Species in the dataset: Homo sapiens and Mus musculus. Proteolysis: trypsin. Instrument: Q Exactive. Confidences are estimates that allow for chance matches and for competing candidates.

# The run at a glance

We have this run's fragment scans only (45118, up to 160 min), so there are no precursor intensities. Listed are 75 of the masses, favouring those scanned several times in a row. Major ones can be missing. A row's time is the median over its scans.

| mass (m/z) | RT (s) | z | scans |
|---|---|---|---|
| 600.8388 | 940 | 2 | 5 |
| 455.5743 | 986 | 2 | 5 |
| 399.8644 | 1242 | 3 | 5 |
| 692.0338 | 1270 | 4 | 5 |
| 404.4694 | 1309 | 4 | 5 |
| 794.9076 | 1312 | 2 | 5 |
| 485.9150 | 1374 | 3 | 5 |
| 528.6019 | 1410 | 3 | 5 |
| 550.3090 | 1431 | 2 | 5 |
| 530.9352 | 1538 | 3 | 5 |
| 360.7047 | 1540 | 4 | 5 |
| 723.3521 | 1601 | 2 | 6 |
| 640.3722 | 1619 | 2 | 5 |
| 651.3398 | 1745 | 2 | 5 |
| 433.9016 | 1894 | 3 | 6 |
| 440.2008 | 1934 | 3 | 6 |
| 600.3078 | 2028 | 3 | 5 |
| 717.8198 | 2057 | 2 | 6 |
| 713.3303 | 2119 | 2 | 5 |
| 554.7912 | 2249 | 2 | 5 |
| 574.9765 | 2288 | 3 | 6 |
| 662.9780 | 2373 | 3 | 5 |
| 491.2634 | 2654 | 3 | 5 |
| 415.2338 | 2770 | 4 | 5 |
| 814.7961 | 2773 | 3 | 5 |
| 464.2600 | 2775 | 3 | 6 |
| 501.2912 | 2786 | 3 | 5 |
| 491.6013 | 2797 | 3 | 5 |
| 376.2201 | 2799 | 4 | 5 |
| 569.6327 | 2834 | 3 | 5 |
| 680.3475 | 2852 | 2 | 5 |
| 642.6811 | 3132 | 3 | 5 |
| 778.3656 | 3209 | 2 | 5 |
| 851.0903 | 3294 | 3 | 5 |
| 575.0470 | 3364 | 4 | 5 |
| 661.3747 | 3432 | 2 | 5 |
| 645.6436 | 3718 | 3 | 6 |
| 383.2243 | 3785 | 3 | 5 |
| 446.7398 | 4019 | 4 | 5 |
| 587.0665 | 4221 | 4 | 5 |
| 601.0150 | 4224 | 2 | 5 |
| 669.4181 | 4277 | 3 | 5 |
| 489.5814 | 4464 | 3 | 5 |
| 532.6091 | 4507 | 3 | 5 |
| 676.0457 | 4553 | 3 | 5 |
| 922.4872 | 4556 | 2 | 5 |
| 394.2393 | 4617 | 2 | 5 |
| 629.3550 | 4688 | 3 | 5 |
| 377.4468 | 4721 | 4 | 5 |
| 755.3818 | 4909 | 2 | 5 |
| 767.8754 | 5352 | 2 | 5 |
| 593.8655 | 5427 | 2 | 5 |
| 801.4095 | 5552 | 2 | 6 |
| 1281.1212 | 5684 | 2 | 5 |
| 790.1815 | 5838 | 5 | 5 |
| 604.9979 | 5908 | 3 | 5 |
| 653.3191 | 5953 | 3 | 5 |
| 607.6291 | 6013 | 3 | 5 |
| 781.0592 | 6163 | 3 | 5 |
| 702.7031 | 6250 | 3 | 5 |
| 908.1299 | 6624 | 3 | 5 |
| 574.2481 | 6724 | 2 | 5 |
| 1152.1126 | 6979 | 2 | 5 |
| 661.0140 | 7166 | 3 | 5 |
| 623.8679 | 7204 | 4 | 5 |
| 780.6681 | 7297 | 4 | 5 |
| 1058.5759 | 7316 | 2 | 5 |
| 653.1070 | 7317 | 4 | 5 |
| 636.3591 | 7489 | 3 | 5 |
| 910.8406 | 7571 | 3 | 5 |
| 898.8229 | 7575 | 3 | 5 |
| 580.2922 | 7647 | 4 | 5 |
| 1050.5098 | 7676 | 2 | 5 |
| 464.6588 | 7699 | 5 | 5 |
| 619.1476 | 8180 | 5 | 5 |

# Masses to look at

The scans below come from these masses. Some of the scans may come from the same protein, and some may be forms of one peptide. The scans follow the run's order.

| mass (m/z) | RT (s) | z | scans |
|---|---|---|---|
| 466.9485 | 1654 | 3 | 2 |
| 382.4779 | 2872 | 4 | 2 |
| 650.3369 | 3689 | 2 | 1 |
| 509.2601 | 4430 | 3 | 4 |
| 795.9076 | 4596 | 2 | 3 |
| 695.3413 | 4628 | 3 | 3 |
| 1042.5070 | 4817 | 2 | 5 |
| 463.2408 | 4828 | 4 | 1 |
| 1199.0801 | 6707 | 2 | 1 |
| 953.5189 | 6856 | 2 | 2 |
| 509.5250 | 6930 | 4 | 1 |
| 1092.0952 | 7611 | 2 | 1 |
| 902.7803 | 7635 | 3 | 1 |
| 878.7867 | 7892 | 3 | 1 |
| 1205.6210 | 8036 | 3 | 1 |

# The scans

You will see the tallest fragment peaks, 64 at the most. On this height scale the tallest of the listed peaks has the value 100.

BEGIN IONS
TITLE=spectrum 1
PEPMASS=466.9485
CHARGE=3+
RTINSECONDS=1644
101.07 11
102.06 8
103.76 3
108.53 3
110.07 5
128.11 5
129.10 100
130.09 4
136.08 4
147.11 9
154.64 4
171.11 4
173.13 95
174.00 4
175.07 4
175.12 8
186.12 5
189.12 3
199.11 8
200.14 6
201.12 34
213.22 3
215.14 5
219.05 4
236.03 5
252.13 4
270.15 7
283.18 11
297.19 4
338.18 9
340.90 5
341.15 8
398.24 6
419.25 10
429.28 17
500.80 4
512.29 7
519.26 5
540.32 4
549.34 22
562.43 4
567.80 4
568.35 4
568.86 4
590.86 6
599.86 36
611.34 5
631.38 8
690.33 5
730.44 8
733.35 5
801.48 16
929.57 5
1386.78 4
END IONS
Candidate peptides:
1) TVTPAKAVTTPGKK, probability 0.99
Protein: Nucleolin (NCL, P19338)
Ion assignments: y1 +K = 147.11, y4 +PGK = 429.28, y4 2+ = 215.14, y6 +TT = 631.38, y7 +V = 730.44, y8 +A = 801.48, y9 +K = 929.57, y11 2+ +PA = 549.34, y12 2+ +T = 599.86, b2 +TV = 201.12, y1-H2O = 129.10, y1-NH3 = 130.09, y11-H2O 2+ = 540.32, y12-H2O 2+ = 590.86, a2 = 173.13, int(AV) = 171.11, int(GK) = 186.12, int(TP) = 199.11, int(AK) = 200.14, int(TPA-H2O) = 252.13, int(TPA) = 270.15, int(PGK) = 283.18, int(PAK) = 297.19, int(TPAK) = 398.24

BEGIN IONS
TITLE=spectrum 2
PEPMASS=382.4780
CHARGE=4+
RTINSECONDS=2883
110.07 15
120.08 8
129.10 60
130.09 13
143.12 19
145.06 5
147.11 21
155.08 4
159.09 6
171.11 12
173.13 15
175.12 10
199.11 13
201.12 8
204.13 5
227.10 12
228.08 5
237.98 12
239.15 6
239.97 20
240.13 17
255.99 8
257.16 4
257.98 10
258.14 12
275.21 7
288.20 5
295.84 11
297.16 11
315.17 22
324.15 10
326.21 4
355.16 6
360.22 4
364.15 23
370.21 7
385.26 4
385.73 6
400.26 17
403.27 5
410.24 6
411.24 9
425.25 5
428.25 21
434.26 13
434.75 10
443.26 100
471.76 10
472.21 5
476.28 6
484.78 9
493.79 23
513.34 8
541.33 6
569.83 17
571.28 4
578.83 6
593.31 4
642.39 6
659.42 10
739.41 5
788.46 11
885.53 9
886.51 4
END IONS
Candidate peptides:
1) ISGLGLTPEQKQKK, probability 0.99
Protein: Apoptosis-inducing factor 1, mitochondrial (AIFM1, O95831)
Ion assignments: y1 +K = 147.11, y2 +K = 275.21, y3 +Q = 403.27, y5 +QK = 659.42, y6 +E = 788.46, y7 +P = 885.53, y7 2+ = 443.26, y7 3+ = 295.84, y8 2+ +T = 493.79, y10 2+ +GL = 578.83, b2 +IS = 201.12, b3 +G = 258.14, b5 +LG = 428.25, b6 +L = 541.33, b7 +T = 642.39, y1-H2O = 129.10, y1-NH3 = 130.09, y6-H2O 2+ = 385.73, y7-H2O 2+ = 434.26, y7-NH3 2+ = 434.75, y8-H2O 2+ = 484.78, y10-H2O 2+ = 569.83, b3-H2O = 240.13, b5-H2O = 410.24, a2 = 173.13, a5 = 400.26, a6 = 513.34, int(GL-CO) = 143.12, int(SG) = 145.06, int(GL) = 171.11, int(TP) = 199.11, int(PE) = 227.10, int(QK) = 257.16, int(SGLG) = 315.17, int(PEQ) = 355.16, int(PEQKQK) = 739.41

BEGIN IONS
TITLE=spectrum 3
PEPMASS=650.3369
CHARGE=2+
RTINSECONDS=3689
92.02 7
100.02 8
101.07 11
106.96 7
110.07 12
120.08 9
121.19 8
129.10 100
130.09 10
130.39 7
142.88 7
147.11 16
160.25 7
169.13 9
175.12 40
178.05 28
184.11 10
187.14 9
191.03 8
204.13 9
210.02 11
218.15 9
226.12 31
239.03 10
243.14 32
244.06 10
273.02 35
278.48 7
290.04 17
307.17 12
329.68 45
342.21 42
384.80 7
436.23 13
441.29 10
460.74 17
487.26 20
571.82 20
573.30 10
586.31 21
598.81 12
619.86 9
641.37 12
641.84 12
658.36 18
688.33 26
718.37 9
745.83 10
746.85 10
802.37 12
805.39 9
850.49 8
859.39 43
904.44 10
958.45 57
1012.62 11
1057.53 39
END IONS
Candidate peptides:
1) NKVVGNPCPICR, probability 0.99
Protein: Small ribosomal subunit protein mS40 (MRPS18B, Q9Y676)
Ion assignments: y1 +R = 175.12, y6 = 688.33, y7 +N = 802.37, y8 +G = 859.39, y9 +V = 958.45, y10 +V = 1057.53, b2 +NK = 243.14, b3 +V = 342.21, b4 +V = 441.29, b2-NH3 = 226.12

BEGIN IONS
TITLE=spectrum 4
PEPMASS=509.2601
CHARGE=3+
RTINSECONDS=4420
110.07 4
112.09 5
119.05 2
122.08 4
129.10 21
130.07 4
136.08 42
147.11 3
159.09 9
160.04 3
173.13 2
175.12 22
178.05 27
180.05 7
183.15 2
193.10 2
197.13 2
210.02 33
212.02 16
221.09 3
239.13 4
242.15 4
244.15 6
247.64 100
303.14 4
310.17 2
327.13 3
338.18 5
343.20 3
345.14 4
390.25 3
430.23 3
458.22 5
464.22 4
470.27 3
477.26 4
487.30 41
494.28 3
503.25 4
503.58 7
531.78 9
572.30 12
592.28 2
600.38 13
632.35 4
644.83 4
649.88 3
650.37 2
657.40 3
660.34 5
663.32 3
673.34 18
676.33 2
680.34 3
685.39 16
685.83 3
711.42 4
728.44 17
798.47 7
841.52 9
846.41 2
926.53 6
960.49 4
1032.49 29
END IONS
Candidate peptides:
1) YGSRPVWADYRR, probability 0.99
Protein: Small ribosomal subunit protein mS40 (MRPS18B, Q9Y676)
Ion assignments: y1 +R = 175.12, y3 +YR = 494.28, y3 2+ = 247.64, y5 +AD = 680.34, y8 2+ +PVW = 531.78, b2 +YG = 221.09, b4 +SR = 464.22, b6 +PV = 660.34, b9 +WAD = 1032.49, b11 2+ +YR = 676.33, y3-NH3 = 477.26, y3-NH3 2+ = 239.13, y4-NH3 = 592.28, y5-NH3 = 663.32, y10-NH3 2+ = 644.83, y11-NH3 2+ = 673.34, a2 = 193.10, a6 = 632.35, parent-H2O 3+ = 503.25, parent-NH3 3+ = 503.58, int(PV) = 197.13, R-NH3 immonium = 112.09, Y immonium = 136.08, W immonium = 159.09

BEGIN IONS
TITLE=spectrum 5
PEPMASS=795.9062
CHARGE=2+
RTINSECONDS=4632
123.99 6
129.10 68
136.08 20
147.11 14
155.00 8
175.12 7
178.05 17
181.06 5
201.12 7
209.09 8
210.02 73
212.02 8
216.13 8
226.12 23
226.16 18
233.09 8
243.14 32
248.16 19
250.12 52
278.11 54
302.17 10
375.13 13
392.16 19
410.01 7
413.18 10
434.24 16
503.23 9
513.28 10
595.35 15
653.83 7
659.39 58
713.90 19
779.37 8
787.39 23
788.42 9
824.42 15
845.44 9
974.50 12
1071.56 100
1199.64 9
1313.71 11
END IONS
Candidate peptides:
1) NYNKPWEPKWTK, probability 0.99
Protein: ATP synthase F(0) complex subunit 8 (MT-ATP8, P03928)
Ion assignments: y1 +K = 147.11, y2 +T = 248.16, y3 +W = 434.24, y5 +PK = 659.39, y6 +E = 788.42, y7 +W = 974.50, y8 +P = 1071.56, y9 +K = 1199.64, y10 +N = 1313.71, b2 +NY = 278.11, b3 +N = 392.16, y1-H2O = 129.10, b3-NH3 = 375.13, b4-NH3 = 503.23, a2 = 250.12, parent-NH3 2+ = 787.39, int(KP) = 226.16, int(NK) = 243.14, int(PWE) = 413.18, int(PKWT) = 513.28, Y immonium = 136.08

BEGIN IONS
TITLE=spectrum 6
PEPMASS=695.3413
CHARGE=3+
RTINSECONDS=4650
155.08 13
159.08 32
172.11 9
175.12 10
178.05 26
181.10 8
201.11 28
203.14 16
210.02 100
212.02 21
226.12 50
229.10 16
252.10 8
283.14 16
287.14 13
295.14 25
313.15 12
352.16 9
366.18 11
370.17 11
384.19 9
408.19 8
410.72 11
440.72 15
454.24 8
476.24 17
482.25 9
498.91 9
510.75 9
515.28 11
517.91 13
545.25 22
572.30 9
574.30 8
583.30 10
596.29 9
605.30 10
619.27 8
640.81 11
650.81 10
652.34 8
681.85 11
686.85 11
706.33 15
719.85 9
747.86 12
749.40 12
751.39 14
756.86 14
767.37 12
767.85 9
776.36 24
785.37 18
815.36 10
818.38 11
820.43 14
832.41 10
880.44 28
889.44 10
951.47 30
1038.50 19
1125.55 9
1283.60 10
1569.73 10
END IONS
Candidate peptides:
1) MPPRTPAEASSTGQTGPQSAL, probability 0.99
Protein: Small ribosomal subunit protein mS40 (MRPS18B, Q9Y676)
Ion assignments: y2 +AL = 203.14, y5 +PQS = 515.28, y6 +G = 572.30, b2 +MP = 229.10, b4 +PR = 482.25, b5 +T = 583.30, b7 +PA = 751.39, b8 +E = 880.44, b8 2+ = 440.72, b9 +A = 951.47, b9 2+ = 476.24, b10 +S = 1038.50, b11 +S = 1125.55, b13 +TG = 1283.60, b14 2+ +Q = 706.33, b15 2+ +T = 756.86, b16 +G = 1569.73, b16 2+ = 785.37, b10-H2O 2+ = 510.75, b15-H2O 2+ = 747.86, b16-H2O 2+ = 776.36, a2 = 201.11, int(GPQ) = 283.14, int(TGQ) = 287.14, int(PQS-H2O) = 295.14, int(PQS) = 313.15, int(GPQS) = 370.17, int(QTGP) = 384.19, int(PRTPAE) = 652.34

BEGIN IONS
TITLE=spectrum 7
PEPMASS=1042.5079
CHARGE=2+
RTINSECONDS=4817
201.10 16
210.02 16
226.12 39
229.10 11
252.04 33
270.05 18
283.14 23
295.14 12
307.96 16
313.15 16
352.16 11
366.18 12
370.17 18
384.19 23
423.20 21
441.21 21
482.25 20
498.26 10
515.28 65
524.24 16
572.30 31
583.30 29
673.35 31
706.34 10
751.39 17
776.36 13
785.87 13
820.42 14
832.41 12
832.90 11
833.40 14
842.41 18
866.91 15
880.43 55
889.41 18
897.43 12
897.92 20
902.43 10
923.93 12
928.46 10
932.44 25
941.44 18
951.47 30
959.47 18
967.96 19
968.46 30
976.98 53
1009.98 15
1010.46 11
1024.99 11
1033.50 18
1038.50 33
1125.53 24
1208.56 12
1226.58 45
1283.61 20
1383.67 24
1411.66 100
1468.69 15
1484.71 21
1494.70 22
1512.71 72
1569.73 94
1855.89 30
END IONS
The same neutral mass as scan 6, in a different charge state, but 3 min later. The peaks in common include that scan's b9, b10, b11, b13, b14 2+, b16, y5 and y6.
Candidate peptides:
1) MPPRTPAEASSTGQTGPQSAL, probability 0.99
Protein: Small ribosomal subunit protein mS40 (MRPS18B, Q9Y676)
Ion assignments: y5 = 515.28, y6 +G = 572.30, y7 +T = 673.35, y10 +TGQ = 959.47, y19 = 1855.89, y19 2+ = 928.46, b2 +MP = 229.10, b4 +PR = 482.25, b5 +T = 583.30, b7 +PA = 751.39, b8 +E = 880.43, b9 +A = 951.47, b10 +S = 1038.50, b11 +S = 1125.53, b12 +T = 1226.58, b13 +G = 1283.61, b14 +Q = 1411.66, b14 2+ = 706.34, b15 +T = 1512.71, b16 +G = 1569.73, b18 2+ +PQ = 897.92, b19 2+ +S = 941.44, y5-NH3 = 498.26, b12-H2O = 1208.56, b15-H2O = 1494.70, b16-H2O 2+ = 776.36, b18-NH3 2+ = 889.41, b19-H2O 2+ = 932.44, b20-H2O 2+ = 967.96, a2 = 201.10, a14 = 1383.67, a15 = 1484.71, parent-H2O 2+ = 1033.50, int(PQ) = 226.12, int(GPQ) = 283.14, int(PQS-H2O) = 295.14, int(PQS) = 313.15, int(GPQS) = 370.17, int(QTGP) = 384.19, b20-H2O 2+ isotope = 968.46

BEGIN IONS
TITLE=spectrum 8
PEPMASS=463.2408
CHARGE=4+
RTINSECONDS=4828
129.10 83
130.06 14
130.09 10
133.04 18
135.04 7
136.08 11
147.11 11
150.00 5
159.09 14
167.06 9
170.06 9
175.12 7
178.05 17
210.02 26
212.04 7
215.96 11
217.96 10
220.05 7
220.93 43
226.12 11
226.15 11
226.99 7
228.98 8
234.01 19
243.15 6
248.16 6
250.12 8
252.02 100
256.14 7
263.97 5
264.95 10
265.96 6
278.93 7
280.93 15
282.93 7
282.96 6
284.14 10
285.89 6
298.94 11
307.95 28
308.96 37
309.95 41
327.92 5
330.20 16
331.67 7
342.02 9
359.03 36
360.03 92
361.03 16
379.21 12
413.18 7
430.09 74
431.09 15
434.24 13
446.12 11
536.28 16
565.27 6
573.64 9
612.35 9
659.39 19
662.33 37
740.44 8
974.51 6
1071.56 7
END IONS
Against scan 5, this peptide measures about 259.14 Da heavier. The peaks in common include that scan's y1, y2, y3, y5, y7 and y8.
Candidate peptides:
1) MKNYNKPWEPKWTK, probability 0.90
Protein: ATP synthase F(0) complex subunit 8 (MT-ATP8, P03928)
Ion assignments: y1 +K = 147.11, y2 +T = 248.16, y3 +W = 434.24, y5 +PK = 659.39, y5 2+ = 330.20, y7 +WE = 974.51, y8 +P = 1071.56, y8 2+ = 536.28, y13 3+ = 573.64, y1-H2O = 129.10, y1-NH3 = 130.09, Y immonium = 136.08, W immonium = 159.09

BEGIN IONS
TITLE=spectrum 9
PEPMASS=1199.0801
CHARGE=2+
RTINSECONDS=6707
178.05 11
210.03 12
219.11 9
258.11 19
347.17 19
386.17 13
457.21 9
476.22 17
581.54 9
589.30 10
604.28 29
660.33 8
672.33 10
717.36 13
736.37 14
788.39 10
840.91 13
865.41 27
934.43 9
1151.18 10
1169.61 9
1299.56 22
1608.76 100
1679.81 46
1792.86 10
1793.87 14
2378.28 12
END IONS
Candidate peptides:
1) FAQEQIAPLVSTMDENSKMEK at M+1, probability 0.90
Protein: Short/branched chain specific acyl-CoA dehydrogenase, mitochondrial (ACADSB, P45954)
Ion assignments: y6 = 736.37, y7 +E = 865.41, y11 = 1299.56, y14 +PLV = 1608.76, y15 +A = 1679.81, y16 +I = 1792.86, b2 +FA = 219.11, b3 +Q = 347.17, b4 +E = 476.22, b5 +Q = 604.28, b6 +I = 717.36, b7 +A = 788.39, int(QE) = 258.11, int(QEQ) = 386.17, y16 isotope = 1793.87

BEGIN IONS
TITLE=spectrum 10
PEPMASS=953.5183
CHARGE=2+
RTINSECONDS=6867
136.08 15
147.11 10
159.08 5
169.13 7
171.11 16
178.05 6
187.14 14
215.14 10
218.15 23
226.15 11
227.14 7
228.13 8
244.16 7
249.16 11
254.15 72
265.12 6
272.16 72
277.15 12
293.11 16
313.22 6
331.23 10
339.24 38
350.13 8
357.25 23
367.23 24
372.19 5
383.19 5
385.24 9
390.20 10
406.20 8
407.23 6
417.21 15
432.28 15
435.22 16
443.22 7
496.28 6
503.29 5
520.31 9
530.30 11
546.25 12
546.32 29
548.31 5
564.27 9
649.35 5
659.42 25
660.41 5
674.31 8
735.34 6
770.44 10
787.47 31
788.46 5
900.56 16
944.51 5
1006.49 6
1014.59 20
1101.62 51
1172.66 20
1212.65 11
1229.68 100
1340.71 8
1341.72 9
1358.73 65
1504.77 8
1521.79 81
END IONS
Candidate peptides:
1) IGTIYEGASNIQLNTIAK, probability 0.99
Protein: Short/branched chain specific acyl-CoA dehydrogenase, mitochondrial (ACADSB, P45954)
Ion assignments: y1 +K = 147.11, y2 +A = 218.15, y3 +I = 331.23, y4 +T = 432.28, y5 +N = 546.32, y7 +QL = 787.47, y8 +I = 900.56, y9 +N = 1014.59, y10 +S = 1101.62, y11 +A = 1172.66, y12 +G = 1229.68, y13 +E = 1358.73, y14 +Y = 1521.79, b2 +IG = 171.11, b3 +T = 272.16, b4 +I = 385.24, b5 +Y = 548.31, b10 = 1006.49, y3-H2O = 313.22, y7-NH3 = 770.44, y12-NH3 = 1212.65, y13-H2O = 1340.71, y14-NH3 = 1504.77, b3-H2O = 254.15, b4-H2O = 367.23, b5-H2O = 530.30, a3 = 244.16, a4 = 357.25, a5 = 520.31, parent-H2O 2+ = 944.51, int(GT) = 159.08, int(TI-CO) = 187.14, int(TI) = 215.14, int(NI) = 228.13, int(IY-CO) = 249.16, int(YE-CO) = 265.12, int(IY) = 277.15, int(YE) = 293.11, int(YEG) = 350.13, int(IYE) = 406.20, int(GTIY) = 435.22, int(SNIQ) = 443.22, Y immonium = 136.08, y13-H2O isotope = 1341.72

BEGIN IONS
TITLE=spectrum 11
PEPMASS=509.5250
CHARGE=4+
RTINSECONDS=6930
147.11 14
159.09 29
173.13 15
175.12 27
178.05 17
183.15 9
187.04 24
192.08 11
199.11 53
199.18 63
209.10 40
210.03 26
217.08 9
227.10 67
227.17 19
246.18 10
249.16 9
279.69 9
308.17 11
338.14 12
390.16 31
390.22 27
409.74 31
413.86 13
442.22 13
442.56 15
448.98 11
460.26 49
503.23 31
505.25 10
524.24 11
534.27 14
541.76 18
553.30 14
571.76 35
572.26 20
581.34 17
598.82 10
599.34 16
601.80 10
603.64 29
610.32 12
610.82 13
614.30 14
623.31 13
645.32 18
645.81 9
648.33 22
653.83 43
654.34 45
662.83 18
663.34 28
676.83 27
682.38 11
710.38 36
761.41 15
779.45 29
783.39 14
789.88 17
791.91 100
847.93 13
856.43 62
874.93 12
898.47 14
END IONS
Candidate peptides:
1) ILPEYLSNWTMEKVRR, probability 0.99
Protein: Apoptosis-inducing factor 1, mitochondrial (AIFM1, O95831)
Ion assignments: y1 +R = 175.12, y4 2+ +KVR = 279.69, y6 2+ +ME = 409.74, y7 2+ +T = 460.26, y8 2+ +W = 553.30, y9 2+ +N = 610.32, y10 2+ +S = 653.83, y11 2+ +L = 710.38, y12 2+ +Y = 791.91, y13 2+ +E = 856.43, y14 3+ +P = 603.64, b2 +IL = 227.17, y10-NH3 2+ = 645.32, y12-NH3 2+ = 783.39, a2 = 199.18, int(PEY) = 390.16, W immonium = 159.09, y9 2+ isotope = 610.82, y10 2+ isotope = 654.34

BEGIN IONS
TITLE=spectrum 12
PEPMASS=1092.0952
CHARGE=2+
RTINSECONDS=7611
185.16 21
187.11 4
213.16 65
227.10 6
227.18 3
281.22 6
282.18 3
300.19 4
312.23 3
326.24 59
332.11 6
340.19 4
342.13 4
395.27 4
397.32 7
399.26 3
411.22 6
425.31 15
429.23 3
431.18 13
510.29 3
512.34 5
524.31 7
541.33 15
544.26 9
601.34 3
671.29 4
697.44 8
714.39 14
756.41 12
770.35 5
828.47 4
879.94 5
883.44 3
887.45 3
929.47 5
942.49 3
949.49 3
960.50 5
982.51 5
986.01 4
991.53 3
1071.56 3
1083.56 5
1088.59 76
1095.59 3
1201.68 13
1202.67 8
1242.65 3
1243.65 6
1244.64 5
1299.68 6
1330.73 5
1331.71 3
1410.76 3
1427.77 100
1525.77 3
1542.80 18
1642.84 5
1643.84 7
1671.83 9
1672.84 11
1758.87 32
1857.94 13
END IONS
Candidate peptides:
1) VLIVSEDPELPYMRPPLSK, probability 0.99
Protein: Apoptosis-inducing factor 1, mitochondrial (AIFM1, O95831)
Ion assignments: y5 = 541.33, y6 +R = 697.44, y7 +M = 828.47, y8 +Y = 991.53, y9 +P = 1088.59, y10 +L = 1201.68, y10 2+ = 601.34, y11 +E = 1330.73, y12 +P = 1427.77, y12 2+ = 714.39, y13 +D = 1542.80, y14 +E = 1671.83, y15 +S = 1758.87, y15 2+ = 879.94, y16 +V = 1857.94, y16 2+ = 929.47, y17 2+ +I = 986.01, b2 +VL = 213.16, b3 +I = 326.24, b4 +V = 425.31, b5 +S = 512.34, b7 +ED = 756.41, b9 +PE = 982.51, b10 +L = 1095.59, b14 = 1642.84, y5-NH3 = 524.31, y9-NH3 = 1071.56, y13-NH3 = 1525.77, a2 = 185.16, a4 = 397.32, int(VS) = 187.11, int(PE) = 227.10, int(LI) = 227.18, int(IVS-H2O) = 282.18, int(IVS) = 300.19, int(SED) = 332.11, int(PEL) = 340.19, int(EDP) = 342.13, int(IVSE) = 429.23, int(VSED) = 431.18, b14 isotope = 1643.84, y14 isotope = 1672.84

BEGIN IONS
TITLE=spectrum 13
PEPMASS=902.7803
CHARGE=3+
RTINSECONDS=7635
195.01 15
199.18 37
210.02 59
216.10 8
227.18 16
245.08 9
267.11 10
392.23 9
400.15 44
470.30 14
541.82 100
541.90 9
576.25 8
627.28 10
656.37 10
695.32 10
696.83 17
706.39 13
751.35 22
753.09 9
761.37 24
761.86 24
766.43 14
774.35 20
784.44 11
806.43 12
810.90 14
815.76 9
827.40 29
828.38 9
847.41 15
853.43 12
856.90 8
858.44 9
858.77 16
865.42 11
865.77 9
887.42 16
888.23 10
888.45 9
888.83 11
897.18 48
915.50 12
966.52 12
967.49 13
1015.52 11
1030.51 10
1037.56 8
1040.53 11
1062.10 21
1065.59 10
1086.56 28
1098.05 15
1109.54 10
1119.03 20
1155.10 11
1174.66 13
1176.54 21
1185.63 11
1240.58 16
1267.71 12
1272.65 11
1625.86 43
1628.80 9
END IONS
Candidate peptides:
1) IIKDGEQHEDLNEVAKLFNIHED, probability 0.99
Protein: Apoptosis-inducing factor 1, mitochondrial (AIFM1, O95831)
Ion assignments: y3 +HED = 400.15, y5 +NI = 627.28, y6 +F = 774.35, y7 +L = 887.42, y8 +K = 1015.52, y9 +A = 1086.56, y10 +V = 1185.63, y19 2+ = 1119.03, y20 2+ +D = 1176.54, y21 2+ +K = 1240.58, b2 +II = 227.18, b4 +KD = 470.30, b6 +GE = 656.37, b12 2+ = 696.83, b13 2+ +E = 761.37, b14 2+ +V = 810.90, b18 2+ = 1040.53, y2-H2O = 245.08, a2 = 199.18, b13 2+ isotope = 761.86

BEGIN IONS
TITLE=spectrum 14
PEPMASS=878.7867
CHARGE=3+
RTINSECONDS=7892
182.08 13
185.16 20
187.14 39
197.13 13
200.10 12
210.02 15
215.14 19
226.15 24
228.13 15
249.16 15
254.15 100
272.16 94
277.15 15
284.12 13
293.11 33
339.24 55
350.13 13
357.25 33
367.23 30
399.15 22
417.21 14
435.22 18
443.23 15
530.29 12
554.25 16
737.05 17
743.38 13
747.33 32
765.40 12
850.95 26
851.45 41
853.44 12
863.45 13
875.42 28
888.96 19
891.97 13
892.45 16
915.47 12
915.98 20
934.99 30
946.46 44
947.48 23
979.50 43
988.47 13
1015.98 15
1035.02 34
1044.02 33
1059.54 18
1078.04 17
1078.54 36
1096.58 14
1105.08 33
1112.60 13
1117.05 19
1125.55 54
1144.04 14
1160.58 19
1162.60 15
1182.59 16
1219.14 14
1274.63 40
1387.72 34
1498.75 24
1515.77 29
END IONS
Compared with scan 10, the neutral mass is about 728.32 Da heavier. Recurring here: scan 10's b3. Shifted by that mass: scan 10's y1 to 875.42 (y7 here), y2 to 946.46 (y8 here), y3 to 1059.54 (y9 here), y4 to 1160.58 (y10 here), y5 to 1274.63 (y11 here).
Candidate peptides:
1) IGTIYEGASNIQLNTIAKHIDAEY, probability 0.99
Protein: Short/branched chain specific acyl-CoA dehydrogenase, mitochondrial (ACADSB, P45954)
Ion assignments: y1 +Y = 182.08, y6 = 747.33, y7 +K = 875.42, y8 +A = 946.46, y9 +I = 1059.54, y10 +T = 1160.58, y11 +N = 1274.63, y12 +L = 1387.72, y13 +Q = 1515.77, y16 2+ +SNI = 915.47, y18 2+ +GA = 979.50, y19 2+ +E = 1044.02, y20 2+ +Y = 1125.55, b3 +IGT = 272.16, b22 2+ = 1162.60, y2-H2O = 293.11, y13-NH3 = 1498.75, y15-NH3 2+ = 863.45, y19-H2O 2+ = 1035.02, y20-NH3 2+ = 1117.05, b3-H2O = 254.15, b4-H2O = 367.23, b5-H2O = 530.29, b10-H2O = 988.47, int(TI-CO) = 187.14, int(TI-H2O) = 197.13, int(TI) = 215.14, int(NI) = 228.13, int(IY-CO) = 249.16, int(IY) = 277.15, int(YEG) = 350.13, int(GTIY) = 435.22, int(SNIQ) = 443.23, y16 2+ isotope = 915.98

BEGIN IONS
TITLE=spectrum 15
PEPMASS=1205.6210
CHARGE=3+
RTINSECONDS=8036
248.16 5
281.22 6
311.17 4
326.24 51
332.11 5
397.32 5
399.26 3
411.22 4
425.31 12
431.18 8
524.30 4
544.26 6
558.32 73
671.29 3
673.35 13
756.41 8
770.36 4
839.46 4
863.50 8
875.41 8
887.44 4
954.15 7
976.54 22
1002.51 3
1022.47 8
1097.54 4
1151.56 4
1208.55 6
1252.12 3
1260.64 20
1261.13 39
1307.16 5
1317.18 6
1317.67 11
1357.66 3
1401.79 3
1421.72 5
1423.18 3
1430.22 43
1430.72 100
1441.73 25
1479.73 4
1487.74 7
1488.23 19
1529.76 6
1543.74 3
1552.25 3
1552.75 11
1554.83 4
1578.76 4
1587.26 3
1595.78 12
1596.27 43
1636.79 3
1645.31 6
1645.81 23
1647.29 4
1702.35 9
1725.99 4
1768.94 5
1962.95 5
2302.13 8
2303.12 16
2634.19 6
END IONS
Against scan 12, this peptide measures about 1431.67 Da heavier. Shared peaks include that scan's b3, b4 and b7. Moved by the same mass, divided by the ion's charge: that scan's y10 2+ to 1317.18 (y22 2+ here), y12 2+ to 1430.22 (y24 2+ here), y15 2+ to 1595.78 (y27 2+ here), y16 2+ to 1645.31 (y28 2+ here).
Candidate peptides:
1) VLIVSEDPELPYMRPPLSKELWFSDDPNVTK, probability 0.90
Protein: Apoptosis-inducing factor 1, mitochondrial (AIFM1, O95831)
Ion assignments: y2 +TK = 248.16, y5 +PNV = 558.32, y6 +D = 673.35, y8 +SD = 875.41, y9 +F = 1022.47, y10 +W = 1208.55, y13 +KEL = 1578.76, y21 2+ = 1260.64, y22 2+ +L = 1317.18, y24 2+ +PE = 1430.22, y25 2+ +D = 1487.74, y26 2+ +E = 1552.25, y27 2+ +S = 1595.78, y28 2+ +V = 1645.31, b3 +VLI = 326.24, b4 +V = 425.31, b7 +SED = 756.41, y7-H2O = 770.36, y21-NH3 2+ = 1252.12, y24-NH3 2+ = 1421.72, y26-NH3 2+ = 1543.74, y27-NH3 2+ = 1587.26, y28-NH3 2+ = 1636.79, a4 = 397.32, int(PNV) = 311.17, int(SED) = 332.11, int(VSED) = 431.18, y21 2+ isotope = 1261.13, y22 2+ isotope = 1317.67, y24 2+ isotope = 1430.72, y25 2+ isotope = 1488.23, y26 2+ isotope = 1552.75, y27 2+ isotope = 1596.27, y28 2+ isotope = 1645.81

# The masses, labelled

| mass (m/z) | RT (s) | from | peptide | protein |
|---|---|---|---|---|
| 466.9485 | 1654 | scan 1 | TVTPAKAVTTPGKK | NCL |
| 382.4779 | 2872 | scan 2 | ISGLGLTPEQKQKK | AIFM1 |
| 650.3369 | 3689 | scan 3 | NKVVGNPCPICR | MRPS18B |
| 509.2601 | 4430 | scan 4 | YGSRPVWADYRR | MRPS18B |
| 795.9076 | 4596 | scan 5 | NYNKPWEPKWTK | MT-ATP8 |
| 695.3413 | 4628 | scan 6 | MPPRTPAEASSTGQTGPQSAL | MRPS18B |
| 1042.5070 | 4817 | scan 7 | MPPRTPAEASSTGQTGPQSAL | MRPS18B |
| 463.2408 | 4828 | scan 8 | MKNYNKPWEPKWTK | MT-ATP8 |
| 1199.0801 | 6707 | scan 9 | FAQEQIAPLVSTMDENSKMEK at M+1 | ACADSB |
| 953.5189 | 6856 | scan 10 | IGTIYEGASNIQLNTIAK | ACADSB |
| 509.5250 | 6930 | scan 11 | ILPEYLSNWTMEKVRR | AIFM1 |
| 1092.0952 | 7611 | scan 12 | VLIVSEDPELPYMRPPLSK | AIFM1 |
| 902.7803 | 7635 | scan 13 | IIKDGEQHEDLNEVAKLFNIHED | AIFM1 |
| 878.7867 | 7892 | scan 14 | IGTIYEGASNIQLNTIAKHIDAEY | ACADSB |
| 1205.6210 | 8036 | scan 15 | VLIVSEDPELPYMRPPLSKELWFSDDPNVTK | AIFM1 |

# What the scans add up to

- Scans 2, 11, 12, 13 and 15: 5 peptides of Apoptosis-inducing factor 1, mitochondrial (AIFM1, O95831). These scans cover residues 99-112, 159-189, 343-358 and 591-613 of its 613 residues.
- Scans 3, 4, 6 and 7: 3 peptides of Small ribosomal subunit protein mS40 (MRPS18B, Q9Y676). These scans cover residues 68-79, 98-109 and 238-258 of its 258 residues.
- Scans 5 and 8: 2 peptides of ATP synthase F(0) complex subunit 8 (MT-ATP8, P03928). These scans cover residues 44-57 of its 68 residues.
- Scans 9, 10 and 14: 3 peptides of Short/branched chain specific acyl-CoA dehydrogenase, mitochondrial (ACADSB, P45954). These scans cover residues 71-91 and 409-432 of its 432 residues.